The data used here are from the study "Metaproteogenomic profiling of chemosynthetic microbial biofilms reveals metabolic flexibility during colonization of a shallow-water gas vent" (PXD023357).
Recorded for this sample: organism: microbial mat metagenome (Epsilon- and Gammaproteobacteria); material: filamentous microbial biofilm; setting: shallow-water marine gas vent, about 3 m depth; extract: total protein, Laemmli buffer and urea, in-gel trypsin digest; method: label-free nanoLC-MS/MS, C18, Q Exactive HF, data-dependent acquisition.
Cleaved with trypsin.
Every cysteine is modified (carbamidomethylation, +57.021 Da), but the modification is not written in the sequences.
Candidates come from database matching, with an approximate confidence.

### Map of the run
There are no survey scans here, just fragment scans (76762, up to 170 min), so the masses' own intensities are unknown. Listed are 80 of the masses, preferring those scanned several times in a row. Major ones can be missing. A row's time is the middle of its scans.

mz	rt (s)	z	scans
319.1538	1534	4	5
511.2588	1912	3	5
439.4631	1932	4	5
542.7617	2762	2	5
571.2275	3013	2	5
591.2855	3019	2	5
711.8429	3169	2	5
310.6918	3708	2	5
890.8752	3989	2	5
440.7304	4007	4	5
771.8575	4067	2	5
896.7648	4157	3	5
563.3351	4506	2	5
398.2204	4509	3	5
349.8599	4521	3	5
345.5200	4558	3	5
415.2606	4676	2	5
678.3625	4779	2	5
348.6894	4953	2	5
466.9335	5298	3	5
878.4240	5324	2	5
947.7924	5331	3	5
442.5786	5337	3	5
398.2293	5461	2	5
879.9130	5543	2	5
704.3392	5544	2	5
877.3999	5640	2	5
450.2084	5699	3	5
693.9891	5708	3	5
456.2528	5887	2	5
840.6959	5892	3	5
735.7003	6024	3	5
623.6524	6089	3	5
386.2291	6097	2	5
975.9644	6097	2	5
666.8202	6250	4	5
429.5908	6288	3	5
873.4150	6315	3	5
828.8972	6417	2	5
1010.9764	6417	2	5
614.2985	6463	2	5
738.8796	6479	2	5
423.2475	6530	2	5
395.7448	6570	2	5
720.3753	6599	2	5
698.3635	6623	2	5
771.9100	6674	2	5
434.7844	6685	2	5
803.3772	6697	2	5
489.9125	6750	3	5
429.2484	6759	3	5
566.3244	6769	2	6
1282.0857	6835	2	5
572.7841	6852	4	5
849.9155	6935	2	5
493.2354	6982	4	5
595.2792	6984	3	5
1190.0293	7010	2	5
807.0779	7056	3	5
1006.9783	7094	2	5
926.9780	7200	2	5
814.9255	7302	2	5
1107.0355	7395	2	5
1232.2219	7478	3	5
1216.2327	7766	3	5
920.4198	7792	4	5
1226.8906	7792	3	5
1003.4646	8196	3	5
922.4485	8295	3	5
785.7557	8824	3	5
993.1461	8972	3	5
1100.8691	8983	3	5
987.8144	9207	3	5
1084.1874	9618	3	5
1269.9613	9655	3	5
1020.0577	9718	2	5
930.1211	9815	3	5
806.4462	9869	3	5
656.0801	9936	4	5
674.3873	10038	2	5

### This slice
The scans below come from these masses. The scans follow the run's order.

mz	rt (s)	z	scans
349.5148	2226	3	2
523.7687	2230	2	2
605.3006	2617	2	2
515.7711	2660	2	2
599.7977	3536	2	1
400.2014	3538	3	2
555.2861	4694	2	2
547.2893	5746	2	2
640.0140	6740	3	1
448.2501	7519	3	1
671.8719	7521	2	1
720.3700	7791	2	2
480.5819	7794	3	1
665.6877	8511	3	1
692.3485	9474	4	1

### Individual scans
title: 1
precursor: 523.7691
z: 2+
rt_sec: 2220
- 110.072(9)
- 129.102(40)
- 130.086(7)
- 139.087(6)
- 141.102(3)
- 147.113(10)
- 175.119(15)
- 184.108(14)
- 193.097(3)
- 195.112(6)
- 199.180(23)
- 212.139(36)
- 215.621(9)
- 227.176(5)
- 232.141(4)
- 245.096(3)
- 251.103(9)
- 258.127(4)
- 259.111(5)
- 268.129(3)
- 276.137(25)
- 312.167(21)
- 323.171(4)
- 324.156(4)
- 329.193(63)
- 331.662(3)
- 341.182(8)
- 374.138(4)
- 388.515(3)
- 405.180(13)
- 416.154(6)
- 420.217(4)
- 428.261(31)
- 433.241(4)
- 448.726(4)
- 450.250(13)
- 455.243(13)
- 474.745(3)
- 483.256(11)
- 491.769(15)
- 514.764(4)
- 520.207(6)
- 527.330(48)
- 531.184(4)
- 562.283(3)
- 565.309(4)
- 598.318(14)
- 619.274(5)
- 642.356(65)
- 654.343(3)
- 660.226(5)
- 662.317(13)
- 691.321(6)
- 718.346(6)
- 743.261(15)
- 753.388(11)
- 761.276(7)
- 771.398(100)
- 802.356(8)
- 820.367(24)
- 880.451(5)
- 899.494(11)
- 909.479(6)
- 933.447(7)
Assignment: M[Oxidation]KEDVVPGR [firm, 99%]
Peak annotations:
175.119: y1
232.141: y2
329.193: y3
428.261: y4
527.330: y5
642.356: y6
771.398: y7
899.494: y8
450.250: y8²⁺
276.137: b2
405.180: b3
520.207: b4
619.274: b5
718.346: b6
312.167: y3-NH3
753.388: y7-H2O
212.139: b2-CH4SO
258.127: b2-H2O
259.111: b2-NH3
341.182: b3-CH4SO
654.343: b6-CH4SO
491.769: precursor-CH4SO²⁺
514.764: precursor-H2O²⁺

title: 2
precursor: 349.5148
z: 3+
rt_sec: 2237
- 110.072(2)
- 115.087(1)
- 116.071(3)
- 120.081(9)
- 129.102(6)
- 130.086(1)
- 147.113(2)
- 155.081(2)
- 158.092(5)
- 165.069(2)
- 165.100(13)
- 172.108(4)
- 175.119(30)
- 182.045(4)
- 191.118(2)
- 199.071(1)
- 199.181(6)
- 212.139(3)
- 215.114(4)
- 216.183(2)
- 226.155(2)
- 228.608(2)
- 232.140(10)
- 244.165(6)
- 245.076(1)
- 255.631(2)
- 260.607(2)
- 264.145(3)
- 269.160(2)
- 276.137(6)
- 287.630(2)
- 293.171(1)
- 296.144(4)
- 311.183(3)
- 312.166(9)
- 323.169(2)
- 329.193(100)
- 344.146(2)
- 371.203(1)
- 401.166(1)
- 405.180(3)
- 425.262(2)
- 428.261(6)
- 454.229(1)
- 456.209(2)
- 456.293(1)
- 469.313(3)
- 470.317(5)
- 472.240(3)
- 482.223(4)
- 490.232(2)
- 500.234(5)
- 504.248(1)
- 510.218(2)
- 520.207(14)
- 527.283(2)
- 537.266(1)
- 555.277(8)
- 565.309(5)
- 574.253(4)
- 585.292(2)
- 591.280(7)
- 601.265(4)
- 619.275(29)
The same neutral mass as scan 1, in a different charge state and at about the same time. The peaks in common include that scan's b2, b3, b4, b5, y1, y2, y3 and y4.
Assignment: M[Oxidation]KEDVVPGR [firm, 99%]
Peak annotations:
175.119: y1
232.140: y2
329.193: y3
165.100: y3²⁺
428.261: y4
276.137: b2
405.180: b3
520.207: b4
260.607: b4²⁺
619.275: b5
158.092: y1-NH3
215.114: y2-NH3
311.183: y3-H2O
312.166: y3-NH3
212.139: b2-CH4SO
456.209: b4-CH4SO
555.277: b5-CH4SO
601.265: b5-H2O
591.280: a5
155.081: int PG
245.076: int ED
344.146: int EDV
472.240: int KEDV

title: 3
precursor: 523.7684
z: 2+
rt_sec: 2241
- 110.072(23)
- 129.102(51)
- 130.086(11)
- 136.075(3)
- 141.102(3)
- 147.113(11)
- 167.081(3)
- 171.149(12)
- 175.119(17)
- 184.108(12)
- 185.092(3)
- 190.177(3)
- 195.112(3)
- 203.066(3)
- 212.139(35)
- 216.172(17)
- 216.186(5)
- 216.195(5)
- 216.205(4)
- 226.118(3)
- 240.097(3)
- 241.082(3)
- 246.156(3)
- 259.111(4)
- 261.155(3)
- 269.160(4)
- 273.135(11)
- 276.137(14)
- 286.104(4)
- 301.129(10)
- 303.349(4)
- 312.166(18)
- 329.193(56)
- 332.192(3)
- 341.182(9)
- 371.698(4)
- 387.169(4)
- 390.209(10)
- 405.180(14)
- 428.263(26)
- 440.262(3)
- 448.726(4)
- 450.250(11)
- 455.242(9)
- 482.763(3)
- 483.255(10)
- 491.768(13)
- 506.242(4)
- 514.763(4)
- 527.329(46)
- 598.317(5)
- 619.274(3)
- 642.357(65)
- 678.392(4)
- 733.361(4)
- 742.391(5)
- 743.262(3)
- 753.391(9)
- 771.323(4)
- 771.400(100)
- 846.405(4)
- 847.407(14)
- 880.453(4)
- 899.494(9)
The same neutral mass as scan 2, at another charge and at about the same time. The peaks in common include that scan's b2, b3, b5, y1, y3 and y4.
Assignment: M[Oxidation]KEDVVPGR [firm, 99%]
Peak annotations:
175.119: y1
329.193: y3
428.263: y4
527.329: y5
642.357: y6
771.400: y7
899.494: y8
450.250: y8²⁺
276.137: b2
405.180: b3
619.274: b5
312.166: y3-NH3
753.391: y7-H2O
212.139: b2-CH4SO
259.111: b2-NH3
341.182: b3-CH4SO
387.169: b3-H2O
491.768: precursor-CH4SO²⁺
514.763: precursor-H2O²⁺

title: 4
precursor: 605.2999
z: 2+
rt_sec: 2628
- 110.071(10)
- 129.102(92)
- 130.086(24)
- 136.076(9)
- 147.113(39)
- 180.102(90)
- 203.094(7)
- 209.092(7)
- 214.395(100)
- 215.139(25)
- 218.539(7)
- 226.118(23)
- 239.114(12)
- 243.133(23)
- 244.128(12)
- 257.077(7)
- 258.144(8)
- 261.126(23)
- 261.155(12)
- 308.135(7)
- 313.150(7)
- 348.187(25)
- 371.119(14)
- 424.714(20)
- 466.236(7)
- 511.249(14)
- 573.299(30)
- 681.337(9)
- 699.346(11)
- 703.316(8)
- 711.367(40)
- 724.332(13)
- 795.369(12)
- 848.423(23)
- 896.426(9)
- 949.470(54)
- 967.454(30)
Assignment: LM[Oxidation]THSLYSNK [firm, 99%]
Peak annotations:
147.113: y1
261.155: y2
348.187: y3
511.249: y4
711.367: y6
848.423: y7
424.714: y7²⁺
949.470: y8
261.126: b2
699.346: b6
129.102: y1-H2O
130.086: y1-NH3
244.128: y2-NH3
466.236: y8-H2O²⁺
681.337: b6-H2O
573.299: precursor-CH4SO²⁺
110.071: imm H
136.076: imm Y

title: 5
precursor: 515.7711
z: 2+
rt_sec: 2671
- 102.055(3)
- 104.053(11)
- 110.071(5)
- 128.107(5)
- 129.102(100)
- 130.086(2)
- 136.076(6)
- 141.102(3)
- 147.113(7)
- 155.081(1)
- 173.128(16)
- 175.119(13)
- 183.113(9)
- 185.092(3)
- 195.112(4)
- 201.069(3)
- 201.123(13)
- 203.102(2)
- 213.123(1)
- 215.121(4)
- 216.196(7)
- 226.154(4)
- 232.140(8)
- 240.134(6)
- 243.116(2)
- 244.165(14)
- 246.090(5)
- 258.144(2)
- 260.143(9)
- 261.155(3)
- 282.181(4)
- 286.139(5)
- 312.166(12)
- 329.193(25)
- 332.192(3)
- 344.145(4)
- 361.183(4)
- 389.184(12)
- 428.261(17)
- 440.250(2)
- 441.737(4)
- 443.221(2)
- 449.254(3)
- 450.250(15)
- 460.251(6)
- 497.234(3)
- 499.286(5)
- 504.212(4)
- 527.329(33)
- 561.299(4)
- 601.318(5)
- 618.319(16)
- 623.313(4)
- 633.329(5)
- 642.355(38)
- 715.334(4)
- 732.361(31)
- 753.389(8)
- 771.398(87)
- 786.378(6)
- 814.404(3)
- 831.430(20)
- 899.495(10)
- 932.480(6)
Relative to scan 3, this peptide measures about 15.99 Da lighter. The peaks in common include scan 3's y1, y3, y4, y5, y6, y7, y8 and y8²⁺. Moved by the same mass: scan 3's b2 to 260.143, b3 to 389.184.
Assignment: MKEDVVPGR [firm, 99%]
Peak annotations:
175.119: y1
232.140: y2
329.193: y3
428.261: y4
527.329: y5
642.355: y6
771.398: y7
899.495: y8
450.250: y8²⁺
260.143: b2
389.184: b3
504.212: b4
312.166: y3-NH3
753.389: y7-H2O
441.737: y8-NH3²⁺
243.116: b2-NH3
155.081: int PG
240.134: int KE-H2O
258.144: int KE
344.145: int EDV
102.055: imm E
104.053: imm M

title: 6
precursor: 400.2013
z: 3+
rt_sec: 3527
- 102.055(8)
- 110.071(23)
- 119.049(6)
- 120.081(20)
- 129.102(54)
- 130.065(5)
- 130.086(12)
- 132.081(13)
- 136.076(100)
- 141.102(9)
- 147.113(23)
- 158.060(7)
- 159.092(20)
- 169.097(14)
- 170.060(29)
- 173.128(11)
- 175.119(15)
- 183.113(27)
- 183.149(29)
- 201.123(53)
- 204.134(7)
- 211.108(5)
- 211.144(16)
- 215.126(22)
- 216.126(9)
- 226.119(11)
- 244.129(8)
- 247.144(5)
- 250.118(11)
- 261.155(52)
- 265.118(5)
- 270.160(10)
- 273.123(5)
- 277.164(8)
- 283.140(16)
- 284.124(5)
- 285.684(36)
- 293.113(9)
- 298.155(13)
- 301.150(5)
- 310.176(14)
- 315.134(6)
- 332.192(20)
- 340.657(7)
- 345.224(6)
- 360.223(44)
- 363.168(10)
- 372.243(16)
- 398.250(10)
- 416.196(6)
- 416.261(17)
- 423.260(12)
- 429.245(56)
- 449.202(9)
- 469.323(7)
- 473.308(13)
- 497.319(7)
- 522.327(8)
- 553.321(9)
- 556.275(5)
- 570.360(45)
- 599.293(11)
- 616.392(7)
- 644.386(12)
Assignment: WKYEYPANK [firm, 98%]
Peak annotations:
147.113: y1
261.155: y2
332.192: y3
429.245: y4
215.126: y4²⁺
129.102: y1-H2O
130.086: y1-NH3
244.129: y2-NH3
298.155: b2-NH3
283.140: int PAN
102.055: imm E
136.076: imm Y
159.092: imm W

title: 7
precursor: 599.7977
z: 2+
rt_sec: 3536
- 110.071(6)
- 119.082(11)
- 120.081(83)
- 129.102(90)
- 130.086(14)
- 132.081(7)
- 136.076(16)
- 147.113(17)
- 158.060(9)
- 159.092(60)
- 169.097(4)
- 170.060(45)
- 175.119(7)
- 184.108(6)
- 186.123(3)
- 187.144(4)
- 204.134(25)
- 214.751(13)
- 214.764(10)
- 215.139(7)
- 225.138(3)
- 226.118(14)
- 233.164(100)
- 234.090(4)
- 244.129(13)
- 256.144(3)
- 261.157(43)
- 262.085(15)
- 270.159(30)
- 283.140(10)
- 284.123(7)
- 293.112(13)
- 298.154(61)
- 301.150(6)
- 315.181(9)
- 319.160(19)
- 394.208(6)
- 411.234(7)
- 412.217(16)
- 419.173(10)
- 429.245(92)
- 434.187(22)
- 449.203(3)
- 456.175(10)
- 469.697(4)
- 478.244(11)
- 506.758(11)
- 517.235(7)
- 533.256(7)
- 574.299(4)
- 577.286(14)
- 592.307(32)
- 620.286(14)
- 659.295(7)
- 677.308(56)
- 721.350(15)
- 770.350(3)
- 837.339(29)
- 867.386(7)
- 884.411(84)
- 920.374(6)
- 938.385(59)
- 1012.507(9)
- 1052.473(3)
The same neutral mass as scan 6, in a different charge state and at about the same time. Shared peaks include that scan's y1, y2 and y4.
Assignment: WKYEYPANK [firm, 99%]
Peak annotations:
147.113: y1
261.157: y2
429.245: y4
592.307: y5
721.350: y6
884.411: y7
1012.507: y8
506.758: y8²⁺
315.181: b2
478.244: b3
770.350: b5
1052.473: b8
129.102: y1-H2O
130.086: y1-NH3
244.129: y2-NH3
411.234: y4-H2O
412.217: y4-NH3
867.386: y7-NH3
298.154: b2-NH3
283.140: int PAN
456.175: int YEY
136.076: imm Y
159.092: imm W
Further peaks fit a co-eluting peptide: FLTCGSVDDGK (2+), giving y2 204.134, y3 319.160, y4 434.187, y5 533.256, y6 620.286, y7 677.308, y8 837.339, y9 938.385

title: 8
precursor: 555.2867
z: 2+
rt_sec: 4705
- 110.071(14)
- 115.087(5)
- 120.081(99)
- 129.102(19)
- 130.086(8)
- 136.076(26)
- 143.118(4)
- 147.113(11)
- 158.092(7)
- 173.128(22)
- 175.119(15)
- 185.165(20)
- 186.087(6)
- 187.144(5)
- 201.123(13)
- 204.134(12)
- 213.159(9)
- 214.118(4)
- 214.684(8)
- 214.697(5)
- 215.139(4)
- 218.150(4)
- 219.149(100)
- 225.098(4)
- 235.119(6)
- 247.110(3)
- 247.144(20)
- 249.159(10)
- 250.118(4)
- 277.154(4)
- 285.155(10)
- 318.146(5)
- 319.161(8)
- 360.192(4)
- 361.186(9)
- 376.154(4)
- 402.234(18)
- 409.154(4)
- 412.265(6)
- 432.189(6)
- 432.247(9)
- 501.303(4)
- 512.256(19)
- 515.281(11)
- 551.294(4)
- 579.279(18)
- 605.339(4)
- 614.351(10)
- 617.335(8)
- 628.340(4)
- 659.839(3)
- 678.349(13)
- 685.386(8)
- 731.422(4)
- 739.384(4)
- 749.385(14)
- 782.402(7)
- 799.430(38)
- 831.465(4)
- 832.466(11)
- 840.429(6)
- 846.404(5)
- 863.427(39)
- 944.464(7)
Assignment: FVNAVM[Oxidation]LDGK [firm, 99%]
Peak annotations:
147.113: y1
204.134: y2
319.161: y3
432.247: y4
579.279: y5
678.349: y6
749.385: y7
863.427: y8
247.144: b2
361.186: b3
129.102: y1-H2O
130.086: y1-NH3
515.281: y5-CH4SO
614.351: y6-CH4SO
685.386: y7-CH4SO
799.430: y8-CH4SO
846.404: y8-NH3
219.149: a2
158.092: int NA-CO
186.087: int NA
214.118: int VN
247.110: int VM[Oxidation]
285.155: int VNA
318.146: int AVM[Oxidation]
360.192: int VM[Oxidation]L
376.154: int M[Oxidation]LD
432.189: int NAVM[Oxidation]
120.081: imm F

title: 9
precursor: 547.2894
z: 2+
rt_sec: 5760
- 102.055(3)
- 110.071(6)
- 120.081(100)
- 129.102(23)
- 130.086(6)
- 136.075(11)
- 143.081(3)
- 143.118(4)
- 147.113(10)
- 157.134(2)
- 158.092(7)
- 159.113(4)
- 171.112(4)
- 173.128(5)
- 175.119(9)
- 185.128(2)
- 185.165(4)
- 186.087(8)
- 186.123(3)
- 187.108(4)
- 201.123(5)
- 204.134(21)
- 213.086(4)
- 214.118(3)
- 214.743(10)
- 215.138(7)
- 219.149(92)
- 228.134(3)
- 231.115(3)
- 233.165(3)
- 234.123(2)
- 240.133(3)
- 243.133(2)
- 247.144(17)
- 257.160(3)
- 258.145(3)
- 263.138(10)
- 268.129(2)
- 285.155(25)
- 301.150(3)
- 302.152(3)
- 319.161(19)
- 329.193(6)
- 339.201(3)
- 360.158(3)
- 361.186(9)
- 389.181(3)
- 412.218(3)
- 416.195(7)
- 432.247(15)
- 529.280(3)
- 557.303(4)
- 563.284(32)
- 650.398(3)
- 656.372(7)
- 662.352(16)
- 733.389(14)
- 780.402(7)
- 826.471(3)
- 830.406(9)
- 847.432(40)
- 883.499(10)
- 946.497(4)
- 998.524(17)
Compared with scan 8, this peptide measures about 15.99 Da lighter. Recurring here: scan 8's b2, b3, y1, y2, y3 and y4. Shifted by that mass: scan 8's y5 to 563.284, y6 to 662.352, y7 to 733.389, y8 to 847.432.
Assignment: FVNAVMLDGK [firm, 99%]
Peak annotations:
147.113: y1
204.134: y2
319.161: y3
432.247: y4
563.284: y5
662.352: y6
733.389: y7
847.432: y8
946.497: y9
247.144: b2
361.186: b3
129.102: y1-H2O
130.086: y1-NH3
186.123: y2-H2O
187.108: y2-NH3
301.150: y3-H2O
830.406: y8-NH3
219.149: a2
143.118: int AV-CO
158.092: int NA-CO
171.112: int AV
186.087: int NA
214.118: int VN
231.115: int VM
285.155: int VNA
302.152: int AVM
360.158: int MLD
416.195: int NAVM
120.081: imm F

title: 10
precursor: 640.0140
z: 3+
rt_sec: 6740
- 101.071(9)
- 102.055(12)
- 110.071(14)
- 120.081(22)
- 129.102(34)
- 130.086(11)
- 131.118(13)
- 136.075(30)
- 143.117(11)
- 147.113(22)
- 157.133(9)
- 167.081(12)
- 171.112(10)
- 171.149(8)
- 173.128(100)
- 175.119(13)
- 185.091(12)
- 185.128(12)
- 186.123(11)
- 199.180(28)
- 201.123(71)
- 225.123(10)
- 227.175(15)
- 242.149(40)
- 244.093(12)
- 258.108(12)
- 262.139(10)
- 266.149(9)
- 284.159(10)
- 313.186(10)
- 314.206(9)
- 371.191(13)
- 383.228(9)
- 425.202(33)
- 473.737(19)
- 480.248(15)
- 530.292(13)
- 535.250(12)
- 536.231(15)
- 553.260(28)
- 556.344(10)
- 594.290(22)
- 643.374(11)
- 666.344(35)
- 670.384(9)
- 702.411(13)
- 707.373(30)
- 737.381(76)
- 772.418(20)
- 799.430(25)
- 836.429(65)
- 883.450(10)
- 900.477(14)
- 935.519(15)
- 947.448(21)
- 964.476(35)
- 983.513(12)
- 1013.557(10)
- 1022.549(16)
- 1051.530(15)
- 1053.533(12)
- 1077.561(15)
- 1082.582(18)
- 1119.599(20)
Assignment: GKGISINEPSVVAIQYDK [firm, 99%]
Peak annotations:
147.113: y1
262.139: y2
425.202: y3
553.260: y4
666.344: y5
737.381: y6
935.519: y8
1022.549: y9
1119.599: y10
186.123: b2
556.344: b6
670.384: b7
799.430: b8
983.513: b10
1082.582: b11
129.102: y1-H2O
130.086: y1-NH3
535.250: y4-H2O
536.231: y4-NH3
266.149: int PSV-H2O
284.159: int PSV
313.186: int AIQ
314.206: int ISI
383.228: int PSVV
101.071: imm Q
102.055: imm E
136.075: imm Y

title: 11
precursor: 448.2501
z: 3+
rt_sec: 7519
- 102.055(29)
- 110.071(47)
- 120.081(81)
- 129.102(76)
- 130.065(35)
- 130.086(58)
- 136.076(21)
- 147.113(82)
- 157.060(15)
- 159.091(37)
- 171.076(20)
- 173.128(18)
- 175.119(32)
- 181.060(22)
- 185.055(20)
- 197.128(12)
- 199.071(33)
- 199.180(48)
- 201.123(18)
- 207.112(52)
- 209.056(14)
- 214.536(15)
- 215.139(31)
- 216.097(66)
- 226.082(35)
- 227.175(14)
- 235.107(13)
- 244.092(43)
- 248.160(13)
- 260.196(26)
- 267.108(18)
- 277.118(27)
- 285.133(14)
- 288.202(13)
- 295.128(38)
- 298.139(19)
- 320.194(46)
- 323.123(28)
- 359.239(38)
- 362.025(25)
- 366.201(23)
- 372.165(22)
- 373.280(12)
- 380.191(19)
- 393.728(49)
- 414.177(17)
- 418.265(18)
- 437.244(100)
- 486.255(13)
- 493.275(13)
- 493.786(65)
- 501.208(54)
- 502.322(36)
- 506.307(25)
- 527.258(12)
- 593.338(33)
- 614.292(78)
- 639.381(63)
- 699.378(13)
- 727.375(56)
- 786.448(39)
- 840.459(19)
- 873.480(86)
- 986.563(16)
Assignment: NEILSFHEILK [firm, 99%]
Peak annotations:
147.113: y1
260.196: y2
373.280: y3
502.322: y4
639.381: y5
320.194: y5²⁺
786.448: y6
393.728: y6²⁺
873.480: y7
437.244: y7²⁺
986.563: y8
493.786: y8²⁺
244.092: b2
129.102: y1-H2O
130.086: y1-NH3
226.082: b2-H2O
216.097: a2
173.128: int LS-CO
199.180: int IL-CO
201.123: int LS
207.112: int SF-CO
227.175: int IL
235.107: int SF
267.108: int HE
285.133: int FH
372.165: int SFH
380.191: int HEI
414.177: int FHE
493.275: int HEIL
501.208: int SFHE
527.258: int FHEI
102.055: imm E
110.071: imm H
120.081: imm F

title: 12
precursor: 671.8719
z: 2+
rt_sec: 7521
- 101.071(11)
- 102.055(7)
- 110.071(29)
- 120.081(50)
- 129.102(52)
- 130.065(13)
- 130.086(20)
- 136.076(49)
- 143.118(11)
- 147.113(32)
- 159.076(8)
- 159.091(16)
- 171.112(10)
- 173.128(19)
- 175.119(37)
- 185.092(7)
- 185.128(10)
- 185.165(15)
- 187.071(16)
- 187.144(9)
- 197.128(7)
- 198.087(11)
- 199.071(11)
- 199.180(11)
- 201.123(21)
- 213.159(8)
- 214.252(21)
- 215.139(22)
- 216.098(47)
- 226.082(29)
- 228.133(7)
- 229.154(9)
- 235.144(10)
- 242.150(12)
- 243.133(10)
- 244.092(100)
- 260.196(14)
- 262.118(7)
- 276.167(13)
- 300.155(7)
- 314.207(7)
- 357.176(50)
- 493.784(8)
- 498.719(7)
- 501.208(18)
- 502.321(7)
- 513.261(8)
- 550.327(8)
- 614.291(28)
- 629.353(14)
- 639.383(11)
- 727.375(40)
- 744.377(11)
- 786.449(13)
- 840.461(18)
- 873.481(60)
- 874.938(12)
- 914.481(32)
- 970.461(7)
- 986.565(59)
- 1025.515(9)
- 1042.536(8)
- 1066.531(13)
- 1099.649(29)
Same neutral mass as scan 11, in a different charge state and at about the same time. Recurring here: scan 11's y1, y2, y4, y5, y6, y7, y8 and y8²⁺.
Assignment: NEILSFHEILK [firm, 99%]
Peak annotations:
147.113: y1
260.196: y2
502.321: y4
639.383: y5
786.449: y6
873.481: y7
986.565: y8
493.784: y8²⁺
1099.649: y9
550.327: y9²⁺
244.092: b2
357.176: b3
970.461: b8
129.102: y1-H2O
130.086: y1-NH3
226.082: b2-H2O
216.098: a2
173.128: int LS-CO
201.123: int LS
215.139: int EI-CO
243.133: int EI
314.207: int ILS
501.208: int SFHE
102.055: imm E
110.071: imm H
120.081: imm F

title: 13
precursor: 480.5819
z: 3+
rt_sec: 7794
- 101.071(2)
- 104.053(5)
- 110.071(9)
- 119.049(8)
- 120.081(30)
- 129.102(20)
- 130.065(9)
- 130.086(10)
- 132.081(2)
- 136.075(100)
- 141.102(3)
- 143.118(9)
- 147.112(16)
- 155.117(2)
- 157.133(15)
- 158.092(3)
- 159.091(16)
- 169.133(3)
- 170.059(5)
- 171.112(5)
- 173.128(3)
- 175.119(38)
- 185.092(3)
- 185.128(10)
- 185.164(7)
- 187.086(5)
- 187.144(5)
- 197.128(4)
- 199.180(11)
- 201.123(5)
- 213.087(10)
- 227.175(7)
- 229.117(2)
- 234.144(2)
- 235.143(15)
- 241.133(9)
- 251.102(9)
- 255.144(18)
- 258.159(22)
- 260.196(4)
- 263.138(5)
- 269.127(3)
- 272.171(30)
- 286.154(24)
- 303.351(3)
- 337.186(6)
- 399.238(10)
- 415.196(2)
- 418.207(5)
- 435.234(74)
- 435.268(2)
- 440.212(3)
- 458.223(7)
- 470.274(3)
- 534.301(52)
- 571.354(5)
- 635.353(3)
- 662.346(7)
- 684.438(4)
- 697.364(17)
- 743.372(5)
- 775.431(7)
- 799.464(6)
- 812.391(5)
Assignment: WVLAGTDYVYPR [firm, 99%]
Peak annotations:
175.119: y1
272.171: y2
435.234: y3
534.301: y4
697.364: y5
812.391: y6
286.154: b2
399.238: b3
470.274: b4
743.372: b7
158.092: y1-NH3
255.144: y2-NH3
418.207: y3-NH3
258.159: a2
157.133: int LA-CO
185.128: int LA
235.143: int YV-CO
263.138: int YV
136.075: imm Y
159.091: imm W

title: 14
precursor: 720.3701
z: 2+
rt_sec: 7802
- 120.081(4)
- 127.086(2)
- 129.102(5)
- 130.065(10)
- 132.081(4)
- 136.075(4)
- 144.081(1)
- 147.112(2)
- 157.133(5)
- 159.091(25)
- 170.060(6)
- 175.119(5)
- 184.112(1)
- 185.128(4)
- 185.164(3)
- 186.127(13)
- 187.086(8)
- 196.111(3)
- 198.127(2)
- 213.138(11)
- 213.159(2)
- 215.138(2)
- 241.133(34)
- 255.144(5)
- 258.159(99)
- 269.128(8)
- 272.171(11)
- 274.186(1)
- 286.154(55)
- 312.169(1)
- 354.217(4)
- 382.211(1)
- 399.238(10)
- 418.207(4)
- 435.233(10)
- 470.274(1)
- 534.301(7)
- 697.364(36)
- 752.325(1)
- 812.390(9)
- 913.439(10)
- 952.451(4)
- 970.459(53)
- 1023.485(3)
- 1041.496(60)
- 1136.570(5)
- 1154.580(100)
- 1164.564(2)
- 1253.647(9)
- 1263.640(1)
Same neutral mass as scan 13, in a different charge state and at about the same time. Recurring here: that scan's b3, b4, y1, y2, y3, y4, y5 and y6.
Assignment: WVLAGTDYVYPR [firm, 99%]
Peak annotations:
175.119: y1
272.171: y2
435.233: y3
534.301: y4
697.364: y5
812.390: y6
913.439: y7
970.459: y8
1041.496: y9
1154.580: y10
1253.647: y11
286.154: b2
399.238: b3
470.274: b4
255.144: y2-NH3
418.207: y3-NH3
952.451: y8-H2O
1023.485: y9-H2O
1136.570: y10-H2O
258.159: a2
157.133: int LA-CO
185.128: int LA
185.164: int VL-CO
213.159: int VL
136.075: imm Y
159.091: imm W

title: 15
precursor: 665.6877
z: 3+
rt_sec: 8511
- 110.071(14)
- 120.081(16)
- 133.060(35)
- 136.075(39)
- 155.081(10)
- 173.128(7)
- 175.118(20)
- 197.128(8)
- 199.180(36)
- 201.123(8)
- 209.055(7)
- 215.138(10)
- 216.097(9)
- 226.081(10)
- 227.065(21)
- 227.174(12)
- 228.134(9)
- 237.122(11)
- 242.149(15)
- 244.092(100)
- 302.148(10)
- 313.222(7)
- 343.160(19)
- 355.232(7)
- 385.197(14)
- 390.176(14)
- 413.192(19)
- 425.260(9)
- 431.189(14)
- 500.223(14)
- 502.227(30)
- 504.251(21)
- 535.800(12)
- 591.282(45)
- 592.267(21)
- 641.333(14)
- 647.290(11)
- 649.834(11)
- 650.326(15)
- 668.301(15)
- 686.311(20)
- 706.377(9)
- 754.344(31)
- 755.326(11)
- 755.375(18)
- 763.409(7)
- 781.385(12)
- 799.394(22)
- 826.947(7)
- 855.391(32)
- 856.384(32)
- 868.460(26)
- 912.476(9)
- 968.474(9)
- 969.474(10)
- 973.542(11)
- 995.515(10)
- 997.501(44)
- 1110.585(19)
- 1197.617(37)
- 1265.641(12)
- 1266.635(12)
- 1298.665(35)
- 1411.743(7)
Assignment: DQVAGLLTSIE[Methyl]VNSEHIR [tentative, 40%] or something else [tentative, 60%]
Peak annotations:
175.118: y1
425.260: y3
641.333: y5
755.375: y6
997.501: y8
1110.585: y9
1197.617: y10
1298.665: y11
649.834: y11²⁺
1411.743: y12
706.377: y12²⁺
826.947: y15²⁺
244.092: b2
343.160: b3
226.081: b2-H2O
227.065: b2-NH3
216.097: a2
228.134: int VAG
242.149: int AGL
355.232: int AGLL
110.071: imm H

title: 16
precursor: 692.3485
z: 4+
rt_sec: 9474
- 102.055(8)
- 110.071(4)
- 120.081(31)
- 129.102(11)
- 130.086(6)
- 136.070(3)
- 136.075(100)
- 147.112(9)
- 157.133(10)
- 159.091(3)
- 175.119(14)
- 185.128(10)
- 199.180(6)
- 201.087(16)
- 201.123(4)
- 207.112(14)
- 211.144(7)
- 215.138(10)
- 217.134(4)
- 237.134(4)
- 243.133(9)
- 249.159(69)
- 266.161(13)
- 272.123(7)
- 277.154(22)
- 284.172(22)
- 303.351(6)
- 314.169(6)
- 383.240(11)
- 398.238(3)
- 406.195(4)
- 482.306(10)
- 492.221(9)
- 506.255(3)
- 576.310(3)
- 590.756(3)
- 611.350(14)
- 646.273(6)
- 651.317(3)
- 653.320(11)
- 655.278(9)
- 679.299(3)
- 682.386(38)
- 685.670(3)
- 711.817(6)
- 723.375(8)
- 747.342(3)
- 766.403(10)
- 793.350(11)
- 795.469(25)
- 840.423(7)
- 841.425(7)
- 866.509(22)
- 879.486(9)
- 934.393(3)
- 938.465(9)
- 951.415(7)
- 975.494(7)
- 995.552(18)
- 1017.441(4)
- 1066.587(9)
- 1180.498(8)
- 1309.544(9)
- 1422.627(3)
Assignment: YLEYNM[Oxidation]VHGFSVELAEALAEVVHK at M+2 [good, 95%]
Peak annotations:
147.112: y1
284.172: y2
383.240: y3
482.306: y4
611.350: y5
682.386: y6
795.469: y7
398.238: y7²⁺
866.509: y8
995.552: y9
1066.587: y10
277.154: b2
406.195: b3
679.299: b11²⁺
793.350: b13²⁺
129.102: y1-H2O
130.086: y1-NH3
266.161: y2-H2O
249.159: a2
157.133: int LA-CO
185.128: int LA
201.087: int AE
215.138: int LE-CO
237.134: int VH
243.133: int LE
272.123: int AEA
314.169: int ELA
102.055: imm E
110.071: imm H
120.081: imm F
136.075: imm Y

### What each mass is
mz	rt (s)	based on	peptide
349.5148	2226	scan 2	M[Oxidation]KEDVVPGR
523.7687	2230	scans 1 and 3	M[Oxidation]KEDVVPGR
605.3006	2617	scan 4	LM[Oxidation]THSLYSNK
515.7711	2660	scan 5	MKEDVVPGR
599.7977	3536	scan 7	WKYEYPANK
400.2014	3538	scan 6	WKYEYPANK
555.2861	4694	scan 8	FVNAVM[Oxidation]LDGK
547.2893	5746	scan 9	FVNAVMLDGK
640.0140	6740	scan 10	GKGISINEPSVVAIQYDK
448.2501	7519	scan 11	NEILSFHEILK
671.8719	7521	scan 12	NEILSFHEILK
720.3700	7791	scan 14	WVLAGTDYVYPR
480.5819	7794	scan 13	WVLAGTDYVYPR
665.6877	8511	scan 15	DQVAGLLTSIE[Methyl]VNSEHIR (only a guess)
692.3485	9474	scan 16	YLEYNM[Oxidation]VHGFSVELAEALAEVVHK at M+2